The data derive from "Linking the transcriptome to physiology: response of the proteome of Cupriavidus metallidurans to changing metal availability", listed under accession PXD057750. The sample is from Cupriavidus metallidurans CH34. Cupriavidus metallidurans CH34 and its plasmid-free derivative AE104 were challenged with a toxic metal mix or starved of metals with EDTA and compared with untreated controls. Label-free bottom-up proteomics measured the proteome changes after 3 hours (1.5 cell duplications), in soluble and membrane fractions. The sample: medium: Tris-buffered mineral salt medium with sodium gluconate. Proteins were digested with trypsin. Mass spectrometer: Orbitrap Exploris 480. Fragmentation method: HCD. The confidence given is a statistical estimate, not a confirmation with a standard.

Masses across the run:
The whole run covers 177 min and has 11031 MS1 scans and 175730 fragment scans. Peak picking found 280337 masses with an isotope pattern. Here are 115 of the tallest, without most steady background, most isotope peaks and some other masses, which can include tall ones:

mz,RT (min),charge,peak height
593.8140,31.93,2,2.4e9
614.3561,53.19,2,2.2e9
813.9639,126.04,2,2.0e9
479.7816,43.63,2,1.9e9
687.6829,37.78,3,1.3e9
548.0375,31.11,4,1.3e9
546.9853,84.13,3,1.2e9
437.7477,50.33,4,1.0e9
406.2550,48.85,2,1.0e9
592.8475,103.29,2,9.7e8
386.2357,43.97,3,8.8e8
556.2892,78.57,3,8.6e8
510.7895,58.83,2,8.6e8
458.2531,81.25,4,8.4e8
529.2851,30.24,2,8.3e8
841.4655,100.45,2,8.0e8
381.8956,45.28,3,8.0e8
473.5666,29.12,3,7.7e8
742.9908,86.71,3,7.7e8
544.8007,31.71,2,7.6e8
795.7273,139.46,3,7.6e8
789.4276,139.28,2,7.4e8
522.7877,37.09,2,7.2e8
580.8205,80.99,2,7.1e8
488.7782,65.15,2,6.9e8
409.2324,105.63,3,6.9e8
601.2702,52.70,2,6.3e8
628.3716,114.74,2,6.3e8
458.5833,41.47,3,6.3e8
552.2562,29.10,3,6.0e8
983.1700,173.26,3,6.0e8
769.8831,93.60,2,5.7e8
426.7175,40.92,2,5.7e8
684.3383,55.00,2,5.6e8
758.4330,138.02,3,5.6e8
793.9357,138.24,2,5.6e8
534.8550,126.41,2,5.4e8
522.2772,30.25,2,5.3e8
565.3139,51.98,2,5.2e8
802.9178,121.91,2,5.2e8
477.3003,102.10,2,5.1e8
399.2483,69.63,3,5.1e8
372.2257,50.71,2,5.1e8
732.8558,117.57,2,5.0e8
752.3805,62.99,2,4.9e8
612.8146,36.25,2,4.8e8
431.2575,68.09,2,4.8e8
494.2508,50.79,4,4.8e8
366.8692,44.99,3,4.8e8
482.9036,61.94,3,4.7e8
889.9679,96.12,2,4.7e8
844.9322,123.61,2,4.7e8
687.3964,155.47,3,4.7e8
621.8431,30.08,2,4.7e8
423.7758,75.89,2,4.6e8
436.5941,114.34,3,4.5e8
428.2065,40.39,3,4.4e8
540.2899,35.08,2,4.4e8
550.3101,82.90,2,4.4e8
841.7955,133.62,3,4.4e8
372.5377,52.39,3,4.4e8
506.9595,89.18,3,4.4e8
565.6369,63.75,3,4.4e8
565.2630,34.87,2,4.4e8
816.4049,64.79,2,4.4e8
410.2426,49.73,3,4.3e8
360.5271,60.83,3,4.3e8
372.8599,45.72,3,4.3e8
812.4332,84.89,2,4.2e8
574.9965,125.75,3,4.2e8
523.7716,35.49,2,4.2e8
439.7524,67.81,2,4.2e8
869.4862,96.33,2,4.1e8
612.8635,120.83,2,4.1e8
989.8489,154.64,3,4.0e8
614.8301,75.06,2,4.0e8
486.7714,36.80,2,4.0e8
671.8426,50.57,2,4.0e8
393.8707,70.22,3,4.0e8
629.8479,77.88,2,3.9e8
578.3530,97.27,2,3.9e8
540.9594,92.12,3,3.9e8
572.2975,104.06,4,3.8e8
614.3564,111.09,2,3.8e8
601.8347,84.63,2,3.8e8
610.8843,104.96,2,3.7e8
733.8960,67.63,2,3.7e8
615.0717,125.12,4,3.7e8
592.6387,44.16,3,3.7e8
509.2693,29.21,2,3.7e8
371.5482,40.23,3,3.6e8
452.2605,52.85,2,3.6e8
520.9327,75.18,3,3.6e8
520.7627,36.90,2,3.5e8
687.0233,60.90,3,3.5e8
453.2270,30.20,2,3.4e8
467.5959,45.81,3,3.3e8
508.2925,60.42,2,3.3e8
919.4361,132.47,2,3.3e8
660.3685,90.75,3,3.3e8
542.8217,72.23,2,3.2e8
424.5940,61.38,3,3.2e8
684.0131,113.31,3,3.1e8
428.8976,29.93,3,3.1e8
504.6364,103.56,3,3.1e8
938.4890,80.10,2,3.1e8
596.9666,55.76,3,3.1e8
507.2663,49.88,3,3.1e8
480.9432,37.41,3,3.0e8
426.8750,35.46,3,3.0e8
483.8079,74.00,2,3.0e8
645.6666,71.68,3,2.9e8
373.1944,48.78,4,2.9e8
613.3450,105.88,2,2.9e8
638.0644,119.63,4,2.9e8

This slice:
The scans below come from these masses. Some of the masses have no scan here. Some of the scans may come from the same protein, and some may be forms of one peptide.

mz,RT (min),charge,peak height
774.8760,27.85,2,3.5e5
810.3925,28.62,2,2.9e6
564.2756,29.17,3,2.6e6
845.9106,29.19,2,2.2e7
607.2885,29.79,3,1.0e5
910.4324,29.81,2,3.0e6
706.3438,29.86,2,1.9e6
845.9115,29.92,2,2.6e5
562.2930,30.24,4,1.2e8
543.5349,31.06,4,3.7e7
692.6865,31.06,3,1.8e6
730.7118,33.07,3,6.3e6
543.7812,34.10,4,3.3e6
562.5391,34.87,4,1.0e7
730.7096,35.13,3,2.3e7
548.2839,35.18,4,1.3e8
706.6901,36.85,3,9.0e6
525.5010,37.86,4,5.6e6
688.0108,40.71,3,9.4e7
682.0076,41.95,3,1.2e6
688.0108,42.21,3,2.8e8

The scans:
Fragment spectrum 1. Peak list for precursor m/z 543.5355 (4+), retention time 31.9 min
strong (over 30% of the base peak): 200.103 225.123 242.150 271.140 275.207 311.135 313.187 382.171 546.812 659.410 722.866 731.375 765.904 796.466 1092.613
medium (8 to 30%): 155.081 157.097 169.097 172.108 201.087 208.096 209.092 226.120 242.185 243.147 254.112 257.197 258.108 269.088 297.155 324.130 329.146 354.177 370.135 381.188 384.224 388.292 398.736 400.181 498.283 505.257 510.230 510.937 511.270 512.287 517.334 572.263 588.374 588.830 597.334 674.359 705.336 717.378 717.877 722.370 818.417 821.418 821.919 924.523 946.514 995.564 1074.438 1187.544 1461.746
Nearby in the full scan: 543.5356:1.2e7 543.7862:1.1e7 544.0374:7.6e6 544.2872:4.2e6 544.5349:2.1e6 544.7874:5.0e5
Peptide call: LQAAGAEPS(-h2o)GNTPAQHAAEIKK (75%); or LQAAGAEPSGNT(-h2o)PAQHAAEIKK (10%)
What each peak is under the best match: 275.21 [y2+]; 388.29 [y3+]; 517.33 [y4+]; 588.37 [y5+]; 659.41 [y6+]; 796.47 [y7+]; 398.74 [y7++]; 924.52 [y8+]; 995.56 [y9+]; 498.28 [y9++]; 1092.61 [y10+]; 546.81 [y10++]; 597.33 [y11++]; 717.38 [y14++]; 765.90 [y15++]; 510.94 [y15+++]; 242.15 [b2+]; 313.19 [b3+]; 384.22 [b4+]; 512.29 [b6+]; 257.20 [y2-H2O+]; 674.36 [y13-NH3++]; 821.42 [y16-H2O++]; 821.92 [y16-NH3++]; 225.12 [b2-NH3+]; 169.10 [int PA]; 172.11 [int QA-CO]; 200.10 [int QA]; 201.09 [int AE]; 242.19 [int IK]; 258.11 [int GAE]; 271.14 [int QAA]; 297.16 [int PAQ]; 329.15 [int AGAE]; 511.27 [y15+++ M+1]; 717.88 [y14++ M+1]

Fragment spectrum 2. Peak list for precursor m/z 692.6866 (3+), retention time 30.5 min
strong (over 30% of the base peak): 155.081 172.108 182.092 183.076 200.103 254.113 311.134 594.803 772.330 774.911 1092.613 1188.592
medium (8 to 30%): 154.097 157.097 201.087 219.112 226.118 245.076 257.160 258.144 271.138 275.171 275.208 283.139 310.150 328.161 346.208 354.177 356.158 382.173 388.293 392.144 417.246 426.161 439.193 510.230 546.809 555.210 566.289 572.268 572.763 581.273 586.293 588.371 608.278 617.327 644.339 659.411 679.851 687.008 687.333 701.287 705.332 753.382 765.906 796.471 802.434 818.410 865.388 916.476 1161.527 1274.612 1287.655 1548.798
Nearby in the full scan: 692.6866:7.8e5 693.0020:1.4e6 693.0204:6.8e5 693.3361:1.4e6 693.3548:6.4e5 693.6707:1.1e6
Peptide call: QAAGAEPSGNTPAQHAAEIKK (99%)
What each peak is: 275.21 [y2+]; 388.29 [y3+]; 588.37 [y5+]; 659.41 [y6+]; 796.47 [y7+]; 1092.61 [y10+]; 546.81 [y10++]; 1548.80 [y15+]; 774.91 [y15++]; 200.10 [b2+]; 271.14 [b3+]; 328.16 [b4+]; 765.91 [y15-H2O++]; 182.09 [b2-H2O+]; 183.08 [b2-NH3+]; 254.11 [b3-NH3+]; 310.15 [b4-H2O+]; 311.13 [b4-NH3+]; 382.17 [b5-NH3+]; 510.23 [b6-H2O+]; 865.39 [b10-H2O+]; 172.11 [a2+]; 687.01 [parent-NH3+++]; 201.09 [int AE]; 356.16 [int PSGN]

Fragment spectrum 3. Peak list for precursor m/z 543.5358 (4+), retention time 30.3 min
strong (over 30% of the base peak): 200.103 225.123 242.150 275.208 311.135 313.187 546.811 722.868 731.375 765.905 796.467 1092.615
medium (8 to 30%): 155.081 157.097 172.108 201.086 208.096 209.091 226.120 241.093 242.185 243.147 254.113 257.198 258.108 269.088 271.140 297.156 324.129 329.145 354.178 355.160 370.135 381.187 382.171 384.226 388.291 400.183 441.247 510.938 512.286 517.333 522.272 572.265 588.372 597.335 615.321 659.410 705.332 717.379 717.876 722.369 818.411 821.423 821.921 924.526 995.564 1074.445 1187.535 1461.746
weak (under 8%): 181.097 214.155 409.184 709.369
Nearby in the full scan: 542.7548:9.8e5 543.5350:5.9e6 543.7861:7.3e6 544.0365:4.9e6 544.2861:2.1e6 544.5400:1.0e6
Against scan 2, the neutral mass is about 95.08 Da heavier. The two peak together, so the shorter may have broken off the longer in the ion source. Shared peaks include scan 2's y2+, y3+, y5+, y6+, y7+, y10+ and y10++.
Peptide call: LQAAGAEPS(-h2o)GNTPAQHAAEIKK (75%); or LQAAGAEPSGNT(-h2o)PAQHAAEIKK (10%)
What each peak is under the best match: 275.21 [y2+]; 388.29 [y3+]; 517.33 [y4+]; 588.37 [y5+]; 659.41 [y6+]; 796.47 [y7+]; 924.53 [y8+]; 995.56 [y9+]; 1092.62 [y10+]; 546.81 [y10++]; 597.34 [y11++]; 717.38 [y14++]; 765.91 [y15++]; 510.94 [y15+++]; 242.15 [b2+]; 313.19 [b3+]; 384.23 [b4+]; 441.25 [b5+]; 512.29 [b6+]; 257.20 [y2-H2O+]; 821.42 [y16-H2O++]; 225.12 [b2-NH3+]; 214.16 [a2+]; 172.11 [int QA-CO]; 200.10 [int QA]; 201.09 [int AE]; 241.09 [int S(-h2o)GN]; 242.19 [int IK]; 258.11 [int GAE]; 271.14 [int QAA]; 297.16 [int PAQ]; 329.15 [int AGAE]; 355.16 [int GAEP]; 409.18 [int HAAE]; 717.88 [y14++ M+1]; 821.92 [y16-H2O++ M+1]

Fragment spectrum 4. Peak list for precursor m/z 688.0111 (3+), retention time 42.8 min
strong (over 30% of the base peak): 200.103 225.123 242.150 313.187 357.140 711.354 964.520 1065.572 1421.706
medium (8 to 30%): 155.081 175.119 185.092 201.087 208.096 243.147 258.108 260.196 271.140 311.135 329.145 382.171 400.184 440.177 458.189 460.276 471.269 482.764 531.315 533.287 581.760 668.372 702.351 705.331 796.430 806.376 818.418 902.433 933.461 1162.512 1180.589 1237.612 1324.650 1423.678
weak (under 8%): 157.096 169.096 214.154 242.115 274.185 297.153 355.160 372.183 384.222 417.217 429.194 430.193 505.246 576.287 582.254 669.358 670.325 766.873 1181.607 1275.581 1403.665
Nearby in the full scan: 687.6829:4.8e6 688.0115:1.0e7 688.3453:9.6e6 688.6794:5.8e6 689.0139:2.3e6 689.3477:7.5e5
Peptide call: LQAAGAEPSGN(deam)TPAQHAAEIK (99%)
What each peak is: 260.20 [y2+]; 460.28 [y4+]; 531.32 [y5+]; 668.37 [y6+]; 796.43 [y7+]; 964.52 [y9+]; 482.76 [y9++]; 1065.57 [y10+]; 533.29 [y10++]; 1180.59 [y11+]; 1237.61 [y12+]; 1324.65 [y13+]; 1421.71 [y14+]; 711.35 [y14++]; 242.15 [b2+]; 313.19 [b3+]; 384.22 [b4+]; 702.35 [y14-H2O++]; 766.87 [y15-H2O++]; 902.43 [y19-NH3++]; 225.12 [b2-NH3+]; 214.15 [a2+]; 157.10 [int PS-CO]; 169.10 [int PA]; 185.09 [int PS]; 200.10 [int QA]; 201.09 [int AE]; 242.12 [int PSG]; 258.11 [int GAE]; 271.14 [int QAA]; 297.15 [int PAQ]; 329.15 [int AGAE]; 355.16 [int GAEP]; 357.14 [int PSGN(deam)]; 458.19 [int PSGN(deam)T]; 576.29 [int PAQHAA]

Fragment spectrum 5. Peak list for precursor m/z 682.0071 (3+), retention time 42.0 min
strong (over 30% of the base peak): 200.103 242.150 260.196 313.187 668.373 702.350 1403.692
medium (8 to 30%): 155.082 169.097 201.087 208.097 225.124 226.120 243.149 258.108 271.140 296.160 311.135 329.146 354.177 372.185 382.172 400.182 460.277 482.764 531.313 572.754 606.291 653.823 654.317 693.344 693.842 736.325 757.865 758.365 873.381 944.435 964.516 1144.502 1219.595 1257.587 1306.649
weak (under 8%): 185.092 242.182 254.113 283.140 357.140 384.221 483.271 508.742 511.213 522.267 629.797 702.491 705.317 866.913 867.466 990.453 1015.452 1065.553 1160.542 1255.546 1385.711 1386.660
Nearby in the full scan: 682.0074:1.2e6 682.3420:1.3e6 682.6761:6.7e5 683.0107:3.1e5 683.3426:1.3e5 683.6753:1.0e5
Relative to scan 4, this peptide measures about 18.01 Da lighter. The peaks in common include that scan's b3+, b4+, y2+, y4+, y5+, y6+, y9+ and y9++. Moved by the same mass, divided by the ion's charge: scan 4's y12+ to 1219.60, y13+ to 1306.65, y14+ to 1403.69, y14++ to 702.35.
Peptide call: LQAAGAEPSGN(-nh3)TPAQHAAEIK (70%)
What each peak is: 260.20 [y2+]; 460.28 [y4+]; 531.31 [y5+]; 668.37 [y6+]; 867.47 [y8+]; 964.52 [y9+]; 482.76 [y9++]; 1219.60 [y12+]; 1306.65 [y13+]; 653.82 [y13++]; 1403.69 [y14+]; 702.35 [y14++]; 242.15 [b2+]; 313.19 [b3+]; 384.22 [b4+]; 1386.66 [y14-NH3+]; 693.34 [y14-H2O++]; 693.84 [y14-NH3++]; 757.87 [y15-H2O++]; 758.37 [y15-NH3++]; 225.12 [b2-NH3+]; 296.16 [b3-NH3+]; 169.10 [int PA]; 185.09 [int PS]; 200.10 [int QA]; 201.09 [int AE]; 258.11 [int GAE]; 271.14 [int QAA]; 329.15 [int AGAE]

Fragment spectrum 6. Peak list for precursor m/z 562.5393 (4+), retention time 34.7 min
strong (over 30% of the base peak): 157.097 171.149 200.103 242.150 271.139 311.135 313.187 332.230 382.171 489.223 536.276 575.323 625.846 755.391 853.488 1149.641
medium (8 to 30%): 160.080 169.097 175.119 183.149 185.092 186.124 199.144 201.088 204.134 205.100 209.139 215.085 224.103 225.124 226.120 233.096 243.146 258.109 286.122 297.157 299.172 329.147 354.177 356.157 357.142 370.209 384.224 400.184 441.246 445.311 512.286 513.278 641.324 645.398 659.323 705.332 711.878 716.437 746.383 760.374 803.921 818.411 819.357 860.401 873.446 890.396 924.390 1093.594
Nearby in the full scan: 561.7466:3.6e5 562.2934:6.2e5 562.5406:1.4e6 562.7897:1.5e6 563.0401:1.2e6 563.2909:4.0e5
Peptide call: LQAAGAEPSGNTPAQHAAEIK(cm)K (30%)
What each peak is: 711.88 [y13++]; 755.39 [y14++]; 803.92 [y15++]; 536.28 [y15+++]; 242.15 [b2+]; 313.19 [b3+]; 384.22 [b4+]; 441.25 [b5+]; 512.29 [b6+]; 641.32 [b7+]; 746.38 [y14-H2O++]; 225.12 [b2-NH3+]; 200.10 [int AAG]; 258.11 [int GAE]; 271.14 [int QAA]; 297.16 [int PAQ]; 329.15 [int AGAE]; 356.16 [int PSGN]

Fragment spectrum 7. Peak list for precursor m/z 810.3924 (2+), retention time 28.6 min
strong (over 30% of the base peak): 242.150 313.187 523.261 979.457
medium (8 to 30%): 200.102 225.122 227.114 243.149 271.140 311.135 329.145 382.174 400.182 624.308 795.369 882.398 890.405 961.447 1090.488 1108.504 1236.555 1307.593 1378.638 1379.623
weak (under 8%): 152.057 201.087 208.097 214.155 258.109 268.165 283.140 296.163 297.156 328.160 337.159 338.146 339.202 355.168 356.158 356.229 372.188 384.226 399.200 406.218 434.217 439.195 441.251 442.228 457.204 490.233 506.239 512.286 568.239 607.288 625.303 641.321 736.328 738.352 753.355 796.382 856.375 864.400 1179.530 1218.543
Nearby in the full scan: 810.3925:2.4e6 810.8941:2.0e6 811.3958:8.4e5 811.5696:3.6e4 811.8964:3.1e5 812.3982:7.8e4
Relative to scan 4, this peptide measures about 442.24 Da lighter. The peaks in common include scan 4's b2+, b3+ and b4+. Moved by the same mass, divided by the ion's charge: that scan's y11+ to 738.35 (y7+ here), y12+ to 795.37 (y8+ here), y13+ to 882.40 (y9+ here), y14+ to 979.46 (y10+ here), y14++ to 490.23 (y10++ here).
Peptide call: LQAAGAEPSGNTPAQHA (99%)
What each peak is: 227.11 [y2+]; 355.17 [y3+]; 523.26 [y5+]; 624.31 [y6+]; 738.35 [y7+]; 795.37 [y8+]; 882.40 [y9+]; 979.46 [y10+]; 490.23 [y10++]; 1108.50 [y11+]; 1179.53 [y12+]; 1236.56 [y13+]; 1307.59 [y14+]; 1378.64 [y15+]; 242.15 [b2+]; 313.19 [b3+]; 384.23 [b4+]; 441.25 [b5+]; 512.29 [b6+]; 641.32 [b7+]; 337.16 [y3-H2O+]; 338.15 [y3-NH3+]; 506.24 [y5-NH3+]; 607.29 [y6-NH3+]; 864.40 [y9-H2O+]; 961.45 [y10-H2O+]; 1090.49 [y11-H2O+]; 1218.54 [y13-H2O+]; 225.12 [b2-NH3+]; 296.16 [b3-NH3+]; 214.16 [a2+]; 356.23 [a4+]; 200.10 [int QA]; 201.09 [int AE]; 258.11 [int GAE]; 271.14 [int QAA]; 297.16 [int PAQ]; 328.16 [int QAAG]; 329.15 [int AGAE]; 356.16 [int PSGN]; 434.22 [int PAQH]; 457.20 [int PSGNT]

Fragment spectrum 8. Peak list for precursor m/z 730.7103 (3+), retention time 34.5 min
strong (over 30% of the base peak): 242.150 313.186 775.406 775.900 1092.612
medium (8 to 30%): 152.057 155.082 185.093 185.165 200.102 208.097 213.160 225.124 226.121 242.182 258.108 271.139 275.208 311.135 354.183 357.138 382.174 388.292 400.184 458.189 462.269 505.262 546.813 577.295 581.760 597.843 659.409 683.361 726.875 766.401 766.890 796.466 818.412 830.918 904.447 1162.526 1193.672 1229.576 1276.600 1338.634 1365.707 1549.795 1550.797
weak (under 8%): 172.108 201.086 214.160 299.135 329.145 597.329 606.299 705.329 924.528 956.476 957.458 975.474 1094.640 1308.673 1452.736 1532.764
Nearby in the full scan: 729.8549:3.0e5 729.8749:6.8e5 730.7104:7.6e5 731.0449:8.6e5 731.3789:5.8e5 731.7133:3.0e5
Relative to scan 4, the neutral mass is about 128.10 Da heavier. Recurring here: scan 4's b2+ and b3+. Shifted by that mass: that scan's y2+ to 388.29 (y3+ here), y5+ to 659.41 (y6+ here), y6+ to 796.47 (y7+ here), y7+ to 924.53 (y8+ here), y9+ to 1092.61 (y10+ here).
Peptide call: LQAAGAEPSGN(deam)TPAQHAAEIKK (98%)
What each peak is: 275.21 [y2+]; 388.29 [y3+]; 659.41 [y6+]; 796.47 [y7+]; 924.53 [y8+]; 1092.61 [y10+]; 546.81 [y10++]; 1193.67 [y11+]; 597.33 [y11++]; 1308.67 [y12+]; 1365.71 [y13+]; 683.36 [y13++]; 1452.74 [y14+]; 726.88 [y14++]; 1549.80 [y15+]; 775.41 [y15++]; 242.15 [b2+]; 313.19 [b3+]; 1532.76 [y15-NH3+]; 766.40 [y15-H2O++]; 766.89 [y15-NH3++]; 830.92 [y16-H2O++]; 225.12 [b2-NH3+]; 172.11 [int QA-CO]; 185.09 [int PS]; 200.10 [int QA]; 201.09 [int AE]; 258.11 [int GAE]; 271.14 [int QAA]; 329.15 [int AGAE]; 357.14 [int PSGN(deam)]; 458.19 [int PSGN(deam)T]; 1550.80 [y15+ M+1]

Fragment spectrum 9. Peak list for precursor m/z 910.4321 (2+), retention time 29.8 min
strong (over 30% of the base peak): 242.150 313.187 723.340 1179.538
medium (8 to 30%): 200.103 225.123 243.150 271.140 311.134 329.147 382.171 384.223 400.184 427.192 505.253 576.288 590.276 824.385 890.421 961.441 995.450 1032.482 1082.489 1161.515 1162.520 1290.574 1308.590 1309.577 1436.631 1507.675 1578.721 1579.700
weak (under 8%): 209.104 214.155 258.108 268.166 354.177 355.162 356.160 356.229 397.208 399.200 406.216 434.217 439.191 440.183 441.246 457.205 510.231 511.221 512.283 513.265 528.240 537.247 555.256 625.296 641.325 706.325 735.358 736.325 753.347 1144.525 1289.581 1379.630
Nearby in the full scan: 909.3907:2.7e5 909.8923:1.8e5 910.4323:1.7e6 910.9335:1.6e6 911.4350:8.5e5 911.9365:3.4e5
Relative to scan 7, the neutral mass is about 200.08 Da heavier. The peaks in common include that scan's b2+, b3+, b4+, b5+, b6+ and b7+. Shifted by that mass: that scan's y2+ to 427.19 (y4+ here), y3+ to 555.26 (y5+ here), y5+ to 723.34 (y7+ here), y6+ to 824.39 (y8+ here), y8+ to 995.45 (y10+ here).
Peptide call: LQAAGAEPSGNTPAQHAAE (99%)
What each peak is: 427.19 [y4+]; 555.26 [y5+]; 723.34 [y7+]; 824.39 [y8+]; 995.45 [y10+]; 1082.49 [y11+]; 1179.54 [y12+]; 590.28 [y12++]; 1308.59 [y13+]; 1379.63 [y14+]; 1436.63 [y15+]; 1507.68 [y16+]; 1578.72 [y17+]; 242.15 [b2+]; 313.19 [b3+]; 384.22 [b4+]; 441.25 [b5+]; 512.28 [b6+]; 641.33 [b7+]; 537.25 [y5-H2O+]; 706.33 [y7-NH3+]; 1161.52 [y12-H2O+]; 1162.52 [y12-NH3+]; 1290.57 [y13-H2O+]; 225.12 [b2-NH3+]; 214.16 [a2+]; 356.23 [a4+]; 200.10 [int QA]; 209.10 [int HA]; 258.11 [int GAE]; 271.14 [int QAA]; 329.15 [int AGAE]; 355.16 [int GAEP]; 434.22 [int PAQH]; 457.21 [int PSGNT]; 505.25 [int PAQHA]; 576.29 [int PAQHAA]

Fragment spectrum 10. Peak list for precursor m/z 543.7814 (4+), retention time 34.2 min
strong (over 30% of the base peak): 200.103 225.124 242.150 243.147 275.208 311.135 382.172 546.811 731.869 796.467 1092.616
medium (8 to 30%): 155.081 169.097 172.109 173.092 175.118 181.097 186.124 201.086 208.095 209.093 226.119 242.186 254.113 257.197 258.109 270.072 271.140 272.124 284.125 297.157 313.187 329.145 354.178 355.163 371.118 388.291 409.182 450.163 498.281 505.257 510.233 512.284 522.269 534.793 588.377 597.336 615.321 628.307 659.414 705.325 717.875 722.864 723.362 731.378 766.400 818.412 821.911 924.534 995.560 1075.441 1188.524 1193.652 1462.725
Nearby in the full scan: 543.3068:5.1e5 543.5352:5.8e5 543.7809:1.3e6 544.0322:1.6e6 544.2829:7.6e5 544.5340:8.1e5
Relative to scan 8, this peptide measures about 18.01 Da lighter. Shared peaks include that scan's y3+, y6+, y7+, y8+, y10+, y10++, y11+ and y11++. Moved by the same mass, divided by the ion's charge: scan 8's y14++ to 717.88, y15++ to 766.40.
Peptide call: LQAAGAEPSGN(-nh3)TPAQHAAEIKK (70%)
What each peak is: 275.21 [y2+]; 388.29 [y3+]; 588.38 [y5+]; 659.41 [y6+]; 796.47 [y7+]; 924.53 [y8+]; 995.56 [y9+]; 498.28 [y9++]; 1092.62 [y10+]; 546.81 [y10++]; 1193.65 [y11+]; 597.34 [y11++]; 717.88 [y14++]; 766.40 [y15++]; 242.15 [b2+]; 313.19 [b3+]; 512.28 [b6+]; 257.20 [y2-H2O+]; 821.91 [y16-H2O++]; 225.12 [b2-NH3+]; 200.10 [int AAG]; 254.11 [int AAE-H2O]; 258.11 [int GAE]; 271.14 [int QAA]; 272.12 [int AAE]; 297.16 [int PAQ]; 329.15 [int AGAE]; 355.16 [int GAEP]; 409.18 [int HAAE]

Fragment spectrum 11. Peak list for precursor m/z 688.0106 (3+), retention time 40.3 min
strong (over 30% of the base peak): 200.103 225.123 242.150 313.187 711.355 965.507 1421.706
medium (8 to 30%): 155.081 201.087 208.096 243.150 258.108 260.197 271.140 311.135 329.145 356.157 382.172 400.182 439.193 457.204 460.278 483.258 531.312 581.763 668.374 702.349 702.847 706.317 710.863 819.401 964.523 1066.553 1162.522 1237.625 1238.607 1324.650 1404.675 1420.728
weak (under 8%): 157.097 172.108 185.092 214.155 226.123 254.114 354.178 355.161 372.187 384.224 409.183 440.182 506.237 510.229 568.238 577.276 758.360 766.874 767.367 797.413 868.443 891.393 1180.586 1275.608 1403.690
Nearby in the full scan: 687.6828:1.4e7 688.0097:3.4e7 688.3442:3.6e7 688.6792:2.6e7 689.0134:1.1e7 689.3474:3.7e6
The same precursor as scan 4, but 3 min earlier. A modification may sit on another residue here, which would move the fragments between the two sites. The peaks in common include scan 4's y4+, y5+, y6+, y11+, y12+, y13+, y14+ and y14++.
Peptide call: LQAAGAEPSGNTPAQ(deam)HAAEIK (99%)
What each peak is: 260.20 [y2+]; 460.28 [y4+]; 531.31 [y5+]; 668.37 [y6+]; 797.41 [y7+]; 868.44 [y8+]; 965.51 [y9+]; 483.26 [y9++]; 1066.55 [y10+]; 1180.59 [y11+]; 1237.63 [y12+]; 1324.65 [y13+]; 1421.71 [y14+]; 711.36 [y14++]; 242.15 [b2+]; 313.19 [b3+]; 384.22 [b4+]; 1403.69 [y14-H2O+]; 1404.68 [y14-NH3+]; 702.35 [y14-H2O++]; 702.85 [y14-NH3++]; 766.87 [y15-H2O++]; 767.37 [y15-NH3++]; 225.12 [b2-NH3+]; 214.16 [a2+]; 157.10 [int PS-CO]; 172.11 [int QA-CO]; 185.09 [int PS]; 200.10 [int QA]; 201.09 [int AE]; 258.11 [int GAE]; 271.14 [int QAA]; 329.15 [int AGAE]; 355.16 [int GAEP]; 356.16 [int PSGN]; 409.18 [int AQ(deam)HA]; 457.20 [int PSGNT]; 506.24 [int PAQ(deam)HA]; 577.28 [int PAQ(deam)HAA]

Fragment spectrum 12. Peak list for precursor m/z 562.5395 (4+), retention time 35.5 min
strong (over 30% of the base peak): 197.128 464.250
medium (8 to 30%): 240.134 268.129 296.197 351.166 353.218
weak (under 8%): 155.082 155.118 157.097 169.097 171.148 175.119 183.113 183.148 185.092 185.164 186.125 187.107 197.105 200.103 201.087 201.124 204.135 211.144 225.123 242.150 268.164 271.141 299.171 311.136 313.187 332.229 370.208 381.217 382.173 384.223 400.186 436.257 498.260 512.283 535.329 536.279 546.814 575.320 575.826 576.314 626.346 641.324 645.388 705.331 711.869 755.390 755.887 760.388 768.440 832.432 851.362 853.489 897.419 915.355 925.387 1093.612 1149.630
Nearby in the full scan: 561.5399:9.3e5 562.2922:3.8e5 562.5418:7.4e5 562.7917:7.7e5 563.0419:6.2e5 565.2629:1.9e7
Peptide call: unidentified

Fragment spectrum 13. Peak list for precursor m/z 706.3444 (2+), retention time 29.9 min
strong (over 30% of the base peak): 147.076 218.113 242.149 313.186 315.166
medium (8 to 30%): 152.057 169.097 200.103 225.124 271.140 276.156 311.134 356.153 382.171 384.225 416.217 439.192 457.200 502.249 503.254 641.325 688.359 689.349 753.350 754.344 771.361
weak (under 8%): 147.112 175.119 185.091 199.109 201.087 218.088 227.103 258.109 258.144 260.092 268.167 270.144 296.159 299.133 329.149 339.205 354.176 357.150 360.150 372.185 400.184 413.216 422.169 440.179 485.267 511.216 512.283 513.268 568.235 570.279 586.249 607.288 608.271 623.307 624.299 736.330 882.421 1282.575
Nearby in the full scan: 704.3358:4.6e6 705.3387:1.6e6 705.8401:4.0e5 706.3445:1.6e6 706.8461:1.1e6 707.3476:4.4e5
Compared with scan 7, the neutral mass is about 208.10 Da lighter. Recurring here: scan 7's b2+, b3+, b4+, b6+ and b7+. Shifted by that mass: that scan's y3+ to 147.08 (y1+ here), y5+ to 315.17 (y3+ here), y6+ to 416.22 (y4+ here), y10+ to 771.36 (y8+ here).
Peptide call: LQAAGAEPSGNTPAQ (99%)
What each peak is: 147.08 [y1+]; 218.11 [y2+]; 315.17 [y3+]; 416.22 [y4+]; 771.36 [y8+]; 242.15 [b2+]; 313.19 [b3+]; 384.23 [b4+]; 512.28 [b6+]; 641.33 [b7+]; 200.10 [y2-H2O+]; 201.09 [y2-NH3+]; 753.35 [y8-H2O+]; 225.12 [b2-NH3+]; 296.16 [b3-NH3+]; 623.31 [b7-H2O+]; 624.30 [b7-NH3+]; 169.10 [int PA]; 185.09 [int PS]; 199.11 [int TP]; 227.10 [int EP]; 258.11 [int GAE]; 270.14 [int TPA]; 271.14 [int QAA]; 356.15 [int PSGN]; 360.15 [int SGNT]; 457.20 [int PSGNT]

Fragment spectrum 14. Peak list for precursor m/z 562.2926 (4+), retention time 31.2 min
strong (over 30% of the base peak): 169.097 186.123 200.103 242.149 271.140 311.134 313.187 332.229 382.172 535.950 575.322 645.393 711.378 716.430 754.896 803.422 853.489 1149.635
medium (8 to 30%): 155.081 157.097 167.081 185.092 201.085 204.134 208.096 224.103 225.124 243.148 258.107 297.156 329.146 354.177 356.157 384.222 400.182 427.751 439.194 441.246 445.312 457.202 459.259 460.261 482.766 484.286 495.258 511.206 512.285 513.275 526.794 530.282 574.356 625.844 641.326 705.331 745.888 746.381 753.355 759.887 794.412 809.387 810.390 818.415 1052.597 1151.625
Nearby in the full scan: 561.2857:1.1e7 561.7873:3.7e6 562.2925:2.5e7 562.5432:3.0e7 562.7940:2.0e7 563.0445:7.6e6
Peptide call: LQAAGAEPSGNTPAQHAAEIKK(cam) (40%); or LQAAGAEPSGNTPAQHAAEIK(cam)K (35%)
What each peak is under the best match: 204.13 [y1+]; 332.23 [y2+]; 445.31 [y3+]; 574.36 [y4+]; 645.39 [y5+]; 716.43 [y6+]; 853.49 [y7+]; 526.79 [y9++]; 1149.64 [y10+]; 575.32 [y10++]; 625.84 [y11++]; 711.38 [y13++]; 754.90 [y14++]; 803.42 [y15++]; 535.95 [y15+++]; 242.15 [b2+]; 313.19 [b3+]; 384.22 [b4+]; 441.25 [b5+]; 512.29 [b6+]; 641.33 [b7+]; 186.12 [y1-H2O+]; 482.77 [y8-NH3++]; 745.89 [y14-H2O++]; 746.38 [y14-NH3++]; 794.41 [y15-H2O++]; 225.12 [b2-NH3+]; 495.26 [b6-NH3+]; 484.29 [a6+]; 157.10 [int PS-CO]; 167.08 [int PS-H2O]; 169.10 [int PA]; 185.09 [int PS]; 200.10 [int QA]; 201.09 [int AE]; 258.11 [int GAE]; 271.14 [int QAA]; 297.16 [int PAQ]; 329.15 [int AGAE]; 356.16 [int PSGN]; 457.20 [int PSGNT]

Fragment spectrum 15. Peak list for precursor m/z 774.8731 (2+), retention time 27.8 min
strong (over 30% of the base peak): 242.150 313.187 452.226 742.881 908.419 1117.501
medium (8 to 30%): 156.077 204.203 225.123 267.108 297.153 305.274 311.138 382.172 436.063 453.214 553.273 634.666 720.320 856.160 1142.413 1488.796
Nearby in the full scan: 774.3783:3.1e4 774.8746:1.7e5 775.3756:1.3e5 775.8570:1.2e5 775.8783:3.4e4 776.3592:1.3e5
Relative to scan 7, this peptide measures about 71.04 Da lighter. The peaks in common include scan 7's b2+ and b3+. Moved by the same mass: scan 7's y2+ to 156.08 (y1+ here), y5+ to 452.23 (y4+ here), y6+ to 553.27 (y5+ here), y10+ to 908.42 (y9+ here).
Peptide call: LQAAGAEPSGNTPAQH (90%)
What each peak is: 156.08 [y1+]; 452.23 [y4+]; 553.27 [y5+]; 908.42 [y9+]; 242.15 [b2+]; 313.19 [b3+]; 267.11 [y2-NH3+]; 225.12 [b2-NH3+]

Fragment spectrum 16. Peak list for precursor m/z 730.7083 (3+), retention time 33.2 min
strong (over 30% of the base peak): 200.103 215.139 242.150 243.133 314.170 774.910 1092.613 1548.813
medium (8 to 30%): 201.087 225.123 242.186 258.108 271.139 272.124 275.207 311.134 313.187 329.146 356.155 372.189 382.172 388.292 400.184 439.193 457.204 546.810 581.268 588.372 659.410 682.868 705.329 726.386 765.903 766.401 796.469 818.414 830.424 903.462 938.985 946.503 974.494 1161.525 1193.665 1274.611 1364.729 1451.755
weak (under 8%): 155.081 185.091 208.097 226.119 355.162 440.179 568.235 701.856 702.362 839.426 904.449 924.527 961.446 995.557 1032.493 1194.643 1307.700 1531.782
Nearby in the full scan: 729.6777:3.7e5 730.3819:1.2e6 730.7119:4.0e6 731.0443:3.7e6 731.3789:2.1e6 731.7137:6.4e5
The same precursor as scan 8. A modification may sit on another residue here, which would move the fragments between the two sites. The peaks in common include that scan's y2+, y3+, y6+, y7+, y8+, y10+, y10++ and y11+.
Peptide call: LQ(deam)AAGAEPSGNTPAQHAAEIKK (60%); or LQAAGAEPSGNTPAQHAAEIKK via the M+1 peak (35%)
What each peak is under the best match: 275.21 [y2+]; 388.29 [y3+]; 588.37 [y5+]; 659.41 [y6+]; 796.47 [y7+]; 924.53 [y8+]; 995.56 [y9+]; 1092.61 [y10+]; 546.81 [y10++]; 1193.67 [y11+]; 1307.70 [y12+]; 1364.73 [y13+]; 682.87 [y13++]; 1451.76 [y14+]; 726.39 [y14++]; 1548.81 [y15+]; 774.91 [y15++]; 839.43 [y16++]; 903.46 [y18++]; 938.99 [y19++]; 974.49 [y20++]; 243.13 [b2+]; 314.17 [b3+]; 1531.78 [y15-NH3+]; 765.90 [y15-H2O++]; 766.40 [y15-NH3++]; 830.42 [y16-H2O++]; 225.12 [b2-H2O+]; 215.14 [a2+]; 185.09 [int PS]; 200.10 [int AQ]; 201.09 [int Q(deam)A]; 242.19 [int IK]; 258.11 [int GAE]; 271.14 [int AAGA]; 272.12 [int Q(deam)AA]; 329.15 [int Q(deam)AAG]; 355.16 [int GAEP]; 356.16 [int PSGN]; 457.20 [int PSGNT]

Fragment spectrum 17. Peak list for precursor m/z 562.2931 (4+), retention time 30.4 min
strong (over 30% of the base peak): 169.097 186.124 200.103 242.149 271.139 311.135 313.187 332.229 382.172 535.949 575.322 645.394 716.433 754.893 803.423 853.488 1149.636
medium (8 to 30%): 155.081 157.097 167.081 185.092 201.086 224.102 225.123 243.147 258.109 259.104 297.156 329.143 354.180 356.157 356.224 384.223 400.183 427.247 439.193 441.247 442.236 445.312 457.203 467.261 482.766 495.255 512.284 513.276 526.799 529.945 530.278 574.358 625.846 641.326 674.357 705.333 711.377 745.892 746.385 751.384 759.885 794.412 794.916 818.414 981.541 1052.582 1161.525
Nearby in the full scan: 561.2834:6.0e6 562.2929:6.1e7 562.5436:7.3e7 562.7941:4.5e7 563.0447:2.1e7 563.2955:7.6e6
Compared with scan 8, this peptide measures about 56.03 Da heavier. The peaks in common include scan 8's b2+ and b3+. Shifted by that mass, divided by the ion's charge: scan 8's y13++ to 711.38, y14++ to 754.89, y15++ to 803.42.
Peptide call: LQAAGAEPSGNTPAQHAAEIK(cam)K (60%); or LQAAGAEPSGNTPAQHAAEIKK(cam) (10%)
What each peak is under the best match: 332.23 [y2+]; 445.31 [y3+]; 574.36 [y4+]; 645.39 [y5+]; 716.43 [y6+]; 853.49 [y7+]; 427.25 [y7++]; 981.54 [y8+]; 1052.58 [y9+]; 526.80 [y9++]; 1149.64 [y10+]; 575.32 [y10++]; 625.85 [y11++]; 711.38 [y13++]; 754.89 [y14++]; 803.42 [y15++]; 535.95 [y15+++]; 242.15 [b2+]; 313.19 [b3+]; 384.22 [b4+]; 441.25 [b5+]; 512.28 [b6+]; 641.33 [b7+]; 482.77 [y8-NH3++]; 674.36 [y12-NH3++]; 745.89 [y14-H2O++]; 746.39 [y14-NH3++]; 794.41 [y15-H2O++]; 794.92 [y15-NH3++]; 225.12 [b2-NH3+]; 495.26 [b6-NH3+]; 157.10 [int PS-CO]; 167.08 [int PS-H2O]; 169.10 [int PA]; 185.09 [int PS]; 200.10 [int QA]; 201.09 [int AE]; 258.11 [int GAE]; 259.10 [int SGN]; 271.14 [int QAA]; 297.16 [int PAQ]; 329.14 [int AGAE]; 356.16 [int PSGN]; 457.20 [int PSGNT]

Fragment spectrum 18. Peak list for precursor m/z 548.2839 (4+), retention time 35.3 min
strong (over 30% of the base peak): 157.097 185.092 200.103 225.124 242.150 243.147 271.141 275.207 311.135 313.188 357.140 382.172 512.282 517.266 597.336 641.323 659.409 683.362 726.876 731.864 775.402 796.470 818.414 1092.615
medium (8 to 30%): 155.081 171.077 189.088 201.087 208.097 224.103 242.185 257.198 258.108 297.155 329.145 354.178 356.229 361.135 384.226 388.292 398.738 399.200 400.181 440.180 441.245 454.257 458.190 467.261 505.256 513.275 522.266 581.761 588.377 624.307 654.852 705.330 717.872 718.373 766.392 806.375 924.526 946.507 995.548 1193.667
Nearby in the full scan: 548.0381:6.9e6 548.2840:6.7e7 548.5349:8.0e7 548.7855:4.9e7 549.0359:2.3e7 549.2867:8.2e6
The same neutral mass as scan 8, in a different charge state. The peaks in common include that scan's y7+, y8+, y10+, y11+, y11++, y13++, y14++ and y15++.
Peptide call: LQAAGAEPSGN(deam)TPAQHAAEIKK (99%)
What each peak is: 275.21 [y2+]; 388.29 [y3+]; 588.38 [y5+]; 659.41 [y6+]; 796.47 [y7+]; 398.74 [y7++]; 924.53 [y8+]; 1092.62 [y10+]; 1193.67 [y11+]; 597.34 [y11++]; 654.85 [y12++]; 683.36 [y13++]; 726.88 [y14++]; 775.40 [y15++]; 517.27 [y15+++]; 242.15 [b2+]; 313.19 [b3+]; 384.23 [b4+]; 441.25 [b5+]; 512.28 [b6+]; 641.32 [b7+]; 257.20 [y2-H2O+]; 454.26 [y8-NH3++]; 717.87 [y14-H2O++]; 766.39 [y15-H2O++]; 225.12 [b2-NH3+]; 624.31 [b7-NH3+]; 356.23 [a4+]; 157.10 [int PS-CO]; 185.09 [int PS]; 200.10 [int QA]; 201.09 [int AE]; 242.19 [int IK]; 258.11 [int GAE]; 271.14 [int QAA]; 297.16 [int PAQ]; 329.15 [int AGAE]; 357.14 [int PSGN(deam)]; 361.14 [int SGN(deam)T]; 458.19 [int PSGN(deam)T]; 505.26 [int PAQHA]; 718.37 [y14-H2O++ M+1]

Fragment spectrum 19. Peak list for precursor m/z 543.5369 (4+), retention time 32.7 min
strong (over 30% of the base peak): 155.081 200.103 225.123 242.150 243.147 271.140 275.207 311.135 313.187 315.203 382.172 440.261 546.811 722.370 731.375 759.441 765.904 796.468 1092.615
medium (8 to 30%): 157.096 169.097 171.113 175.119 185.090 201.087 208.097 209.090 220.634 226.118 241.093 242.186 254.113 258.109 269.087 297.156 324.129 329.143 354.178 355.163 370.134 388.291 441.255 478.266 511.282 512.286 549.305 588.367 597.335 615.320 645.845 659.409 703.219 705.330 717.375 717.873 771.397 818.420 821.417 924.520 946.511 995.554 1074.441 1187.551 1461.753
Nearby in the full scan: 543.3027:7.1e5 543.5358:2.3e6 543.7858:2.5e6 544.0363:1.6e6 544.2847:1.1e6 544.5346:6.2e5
Relative to scan 18, this peptide measures about 18.99 Da lighter. Shared peaks include scan 18's y2+, y3+, y5+, y6+, y7+, y8+, y10+ and y11++. Moved by the same mass, divided by the ion's charge: scan 18's y14++ to 717.38, y15++ to 765.90.
Peptide call: LQAAGAEPS(-h2o)GNTPAQHAAEIKK (75%); or LQAAGAEPSGNT(-h2o)PAQHAAEIKK (10%)
What each peak is under the best match: 275.21 [y2+]; 388.29 [y3+]; 588.37 [y5+]; 659.41 [y6+]; 796.47 [y7+]; 924.52 [y8+]; 995.55 [y9+]; 1092.62 [y10+]; 546.81 [y10++]; 597.34 [y11++]; 717.38 [y14++]; 765.90 [y15++]; 242.15 [b2+]; 313.19 [b3+]; 512.29 [b6+]; 645.85 [y12-NH3++]; 821.42 [y16-H2O++]; 225.12 [b2-NH3+]; 200.10 [int AAG]; 241.09 [int S(-h2o)GN]; 258.11 [int GAE]; 271.14 [int QAA]; 297.16 [int PAQ]; 329.14 [int AGAE]; 355.16 [int GAEP]; 717.87 [y14++ M+1]

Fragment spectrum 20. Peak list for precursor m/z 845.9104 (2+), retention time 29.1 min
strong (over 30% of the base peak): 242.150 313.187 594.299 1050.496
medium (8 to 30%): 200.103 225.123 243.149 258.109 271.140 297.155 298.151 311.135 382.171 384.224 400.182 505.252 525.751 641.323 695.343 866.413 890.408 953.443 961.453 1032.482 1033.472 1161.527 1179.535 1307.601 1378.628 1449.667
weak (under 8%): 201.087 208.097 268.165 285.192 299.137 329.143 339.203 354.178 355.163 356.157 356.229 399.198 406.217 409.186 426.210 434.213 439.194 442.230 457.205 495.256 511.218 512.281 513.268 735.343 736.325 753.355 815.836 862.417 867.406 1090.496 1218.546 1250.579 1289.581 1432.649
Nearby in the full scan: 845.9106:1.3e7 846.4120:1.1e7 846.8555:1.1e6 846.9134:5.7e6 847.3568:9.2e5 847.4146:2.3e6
Relative to scan 7, this peptide measures about 71.04 Da heavier. Shared peaks include that scan's b2+, b3+, b4+, b6+ and b7+. Moved by the same mass: that scan's y2+ to 298.15 (y3+ here), y3+ to 426.21 (y4+ here), y5+ to 594.30 (y6+ here), y6+ to 695.34 (y7+ here), y8+ to 866.41 (y9+ here).
Peptide call: LQAAGAEPSGNTPAQHAA (99%)
What each peak is: 298.15 [y3+]; 426.21 [y4+]; 594.30 [y6+]; 695.34 [y7+]; 866.41 [y9+]; 953.44 [y10+]; 1050.50 [y11+]; 525.75 [y11++]; 1179.54 [y12+]; 1250.58 [y13+]; 1307.60 [y14+]; 1378.63 [y15+]; 1449.67 [y16+]; 242.15 [b2+]; 313.19 [b3+]; 384.22 [b4+]; 512.28 [b6+]; 641.32 [b7+]; 409.19 [y4-NH3+]; 1032.48 [y11-H2O+]; 1033.47 [y11-NH3+]; 1161.53 [y12-H2O+]; 1289.58 [y14-H2O+]; 1432.65 [y16-NH3+]; 225.12 [b2-NH3+]; 495.26 [b6-NH3+]; 285.19 [a3+]; 356.23 [a4+]; 200.10 [int QA]; 201.09 [int AE]; 258.11 [int GAE]; 271.14 [int QAA]; 297.16 [int PAQ]; 329.14 [int AGAE]; 355.16 [int GAEP]; 356.16 [int PSGN]; 434.21 [int PAQH]; 457.21 [int PSGNT]; 505.25 [int PAQHA]

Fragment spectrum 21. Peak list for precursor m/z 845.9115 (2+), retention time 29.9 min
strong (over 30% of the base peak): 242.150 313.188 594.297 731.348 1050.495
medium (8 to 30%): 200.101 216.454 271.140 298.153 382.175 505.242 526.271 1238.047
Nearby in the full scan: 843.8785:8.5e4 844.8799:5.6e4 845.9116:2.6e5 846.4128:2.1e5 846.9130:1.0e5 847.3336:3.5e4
The same precursor as scan 20. Recurring here: that scan's b2+, b3+, y3+, y6+ and y11+.
Peptide call: LQAAGAEPSGNTPAQHAA (90%)
What each peak is: 298.15 [y3+]; 594.30 [y6+]; 1050.50 [y11+]; 242.15 [b2+]; 313.19 [b3+]; 200.10 [int QA]; 271.14 [int QAA]

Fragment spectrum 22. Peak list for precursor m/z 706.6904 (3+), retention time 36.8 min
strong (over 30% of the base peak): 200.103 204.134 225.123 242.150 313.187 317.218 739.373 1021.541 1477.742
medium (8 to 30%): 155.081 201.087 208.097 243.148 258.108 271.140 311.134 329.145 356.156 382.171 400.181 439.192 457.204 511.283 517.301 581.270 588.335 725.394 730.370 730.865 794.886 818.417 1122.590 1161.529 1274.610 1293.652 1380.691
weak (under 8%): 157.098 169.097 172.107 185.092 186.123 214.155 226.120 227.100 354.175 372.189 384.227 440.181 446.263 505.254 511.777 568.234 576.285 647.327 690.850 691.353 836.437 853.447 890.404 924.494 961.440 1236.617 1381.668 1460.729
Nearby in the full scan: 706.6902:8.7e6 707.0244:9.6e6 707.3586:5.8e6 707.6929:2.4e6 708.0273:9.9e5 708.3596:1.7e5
Peptide call: no reliable match

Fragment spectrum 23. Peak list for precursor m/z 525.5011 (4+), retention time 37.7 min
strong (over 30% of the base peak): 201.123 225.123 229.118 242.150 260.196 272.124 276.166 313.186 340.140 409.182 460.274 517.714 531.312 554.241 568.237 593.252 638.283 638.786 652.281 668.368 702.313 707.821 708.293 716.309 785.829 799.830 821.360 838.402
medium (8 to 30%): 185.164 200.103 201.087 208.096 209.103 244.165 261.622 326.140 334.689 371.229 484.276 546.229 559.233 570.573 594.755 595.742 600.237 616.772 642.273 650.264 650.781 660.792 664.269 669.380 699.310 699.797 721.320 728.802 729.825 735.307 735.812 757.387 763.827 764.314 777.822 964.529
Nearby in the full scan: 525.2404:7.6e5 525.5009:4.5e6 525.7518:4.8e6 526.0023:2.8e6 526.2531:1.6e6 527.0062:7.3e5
Peptide call: LQAAGAEPSGNTPAQHAAEIK + a calcium ion in place of two protons (+37.947 Da) (site open) (40%)
What each peak is: 260.20 [y2+]; 460.27 [y4+]; 531.31 [y5+]; 668.37 [y6+]; 334.69 [y6++]; 964.53 [y9+]; 242.15 [b2+]; 313.19 [b3+]; 371.23 [y3-H2O+]; 821.36 [y16-NH3++]; 225.12 [b2-NH3+]; 200.10 [int AAG]; 272.12 [int AAE]; 409.18 [int HAAE]

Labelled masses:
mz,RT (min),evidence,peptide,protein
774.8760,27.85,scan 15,LQAAGAEPSGNTPAQH,bug
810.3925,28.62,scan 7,LQAAGAEPSGNTPAQHA,bug
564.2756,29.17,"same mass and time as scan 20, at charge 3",LQAAGAEPSGNTPAQHAA,bug
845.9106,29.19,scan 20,LQAAGAEPSGNTPAQHAA,bug
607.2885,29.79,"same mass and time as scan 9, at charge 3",LQAAGAEPSGNTPAQHAAE,bug
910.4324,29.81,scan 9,LQAAGAEPSGNTPAQHAAE,bug
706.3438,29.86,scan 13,LQAAGAEPSGNTPAQ,bug
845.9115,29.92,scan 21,LQAAGAEPSGNTPAQHAA,bug
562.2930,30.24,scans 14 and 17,LQAAGAEPSGNTPAQHAAEIK(cam)K (uncertain),"bug, if the peptide is right"
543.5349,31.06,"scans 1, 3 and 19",LQAAGAEPS(-h2o)GNTPAQHAAEIKK (site uncertain),bug
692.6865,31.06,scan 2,QAAGAEPSGNTPAQHAAEIKK,bug
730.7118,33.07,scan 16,LQ(deam)AAGAEPSGNTPAQHAAEIKK (uncertain),bug
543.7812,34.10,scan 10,LQAAGAEPSGN(-nh3)TPAQHAAEIKK (uncertain),"bug, if the peptide is right"
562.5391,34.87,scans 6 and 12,LQAAGAEPSGNTPAQHAAEIK(cm)K (only a guess),"bug, if the peptide is right"
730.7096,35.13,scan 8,LQAAGAEPSGN(deam)TPAQHAAEIKK,bug
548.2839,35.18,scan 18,LQAAGAEPSGN(deam)TPAQHAAEIKK,bug
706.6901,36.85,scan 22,unassigned,-
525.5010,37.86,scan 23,"LQAAGAEPSGNTPAQHAAEIK and a calcium ion in place of two protons (+37.947 Da), position not fixed by the fragments (only a guess)","bug, if the peptide is right"
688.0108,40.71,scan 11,LQAAGAEPSGNTPAQ(deam)HAAEIK,bug
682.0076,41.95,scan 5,LQAAGAEPSGN(-nh3)TPAQHAAEIK (uncertain),"bug, if the peptide is right"
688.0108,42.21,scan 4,LQAAGAEPSGN(deam)TPAQHAAEIK,bug

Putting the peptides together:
- Scans 1, 2, 3, 4, 7, 8, 9, 11, 13, 15, 16, 18, 19, 20 and 21: 8 peptides of Extra-cytoplasmic Solute Receptor protein (bug, Q1LR19). These scans cover residues 287-308 of its 326 residues. Scans 5, 6, 10, 14, 17 and 23 may belong here too.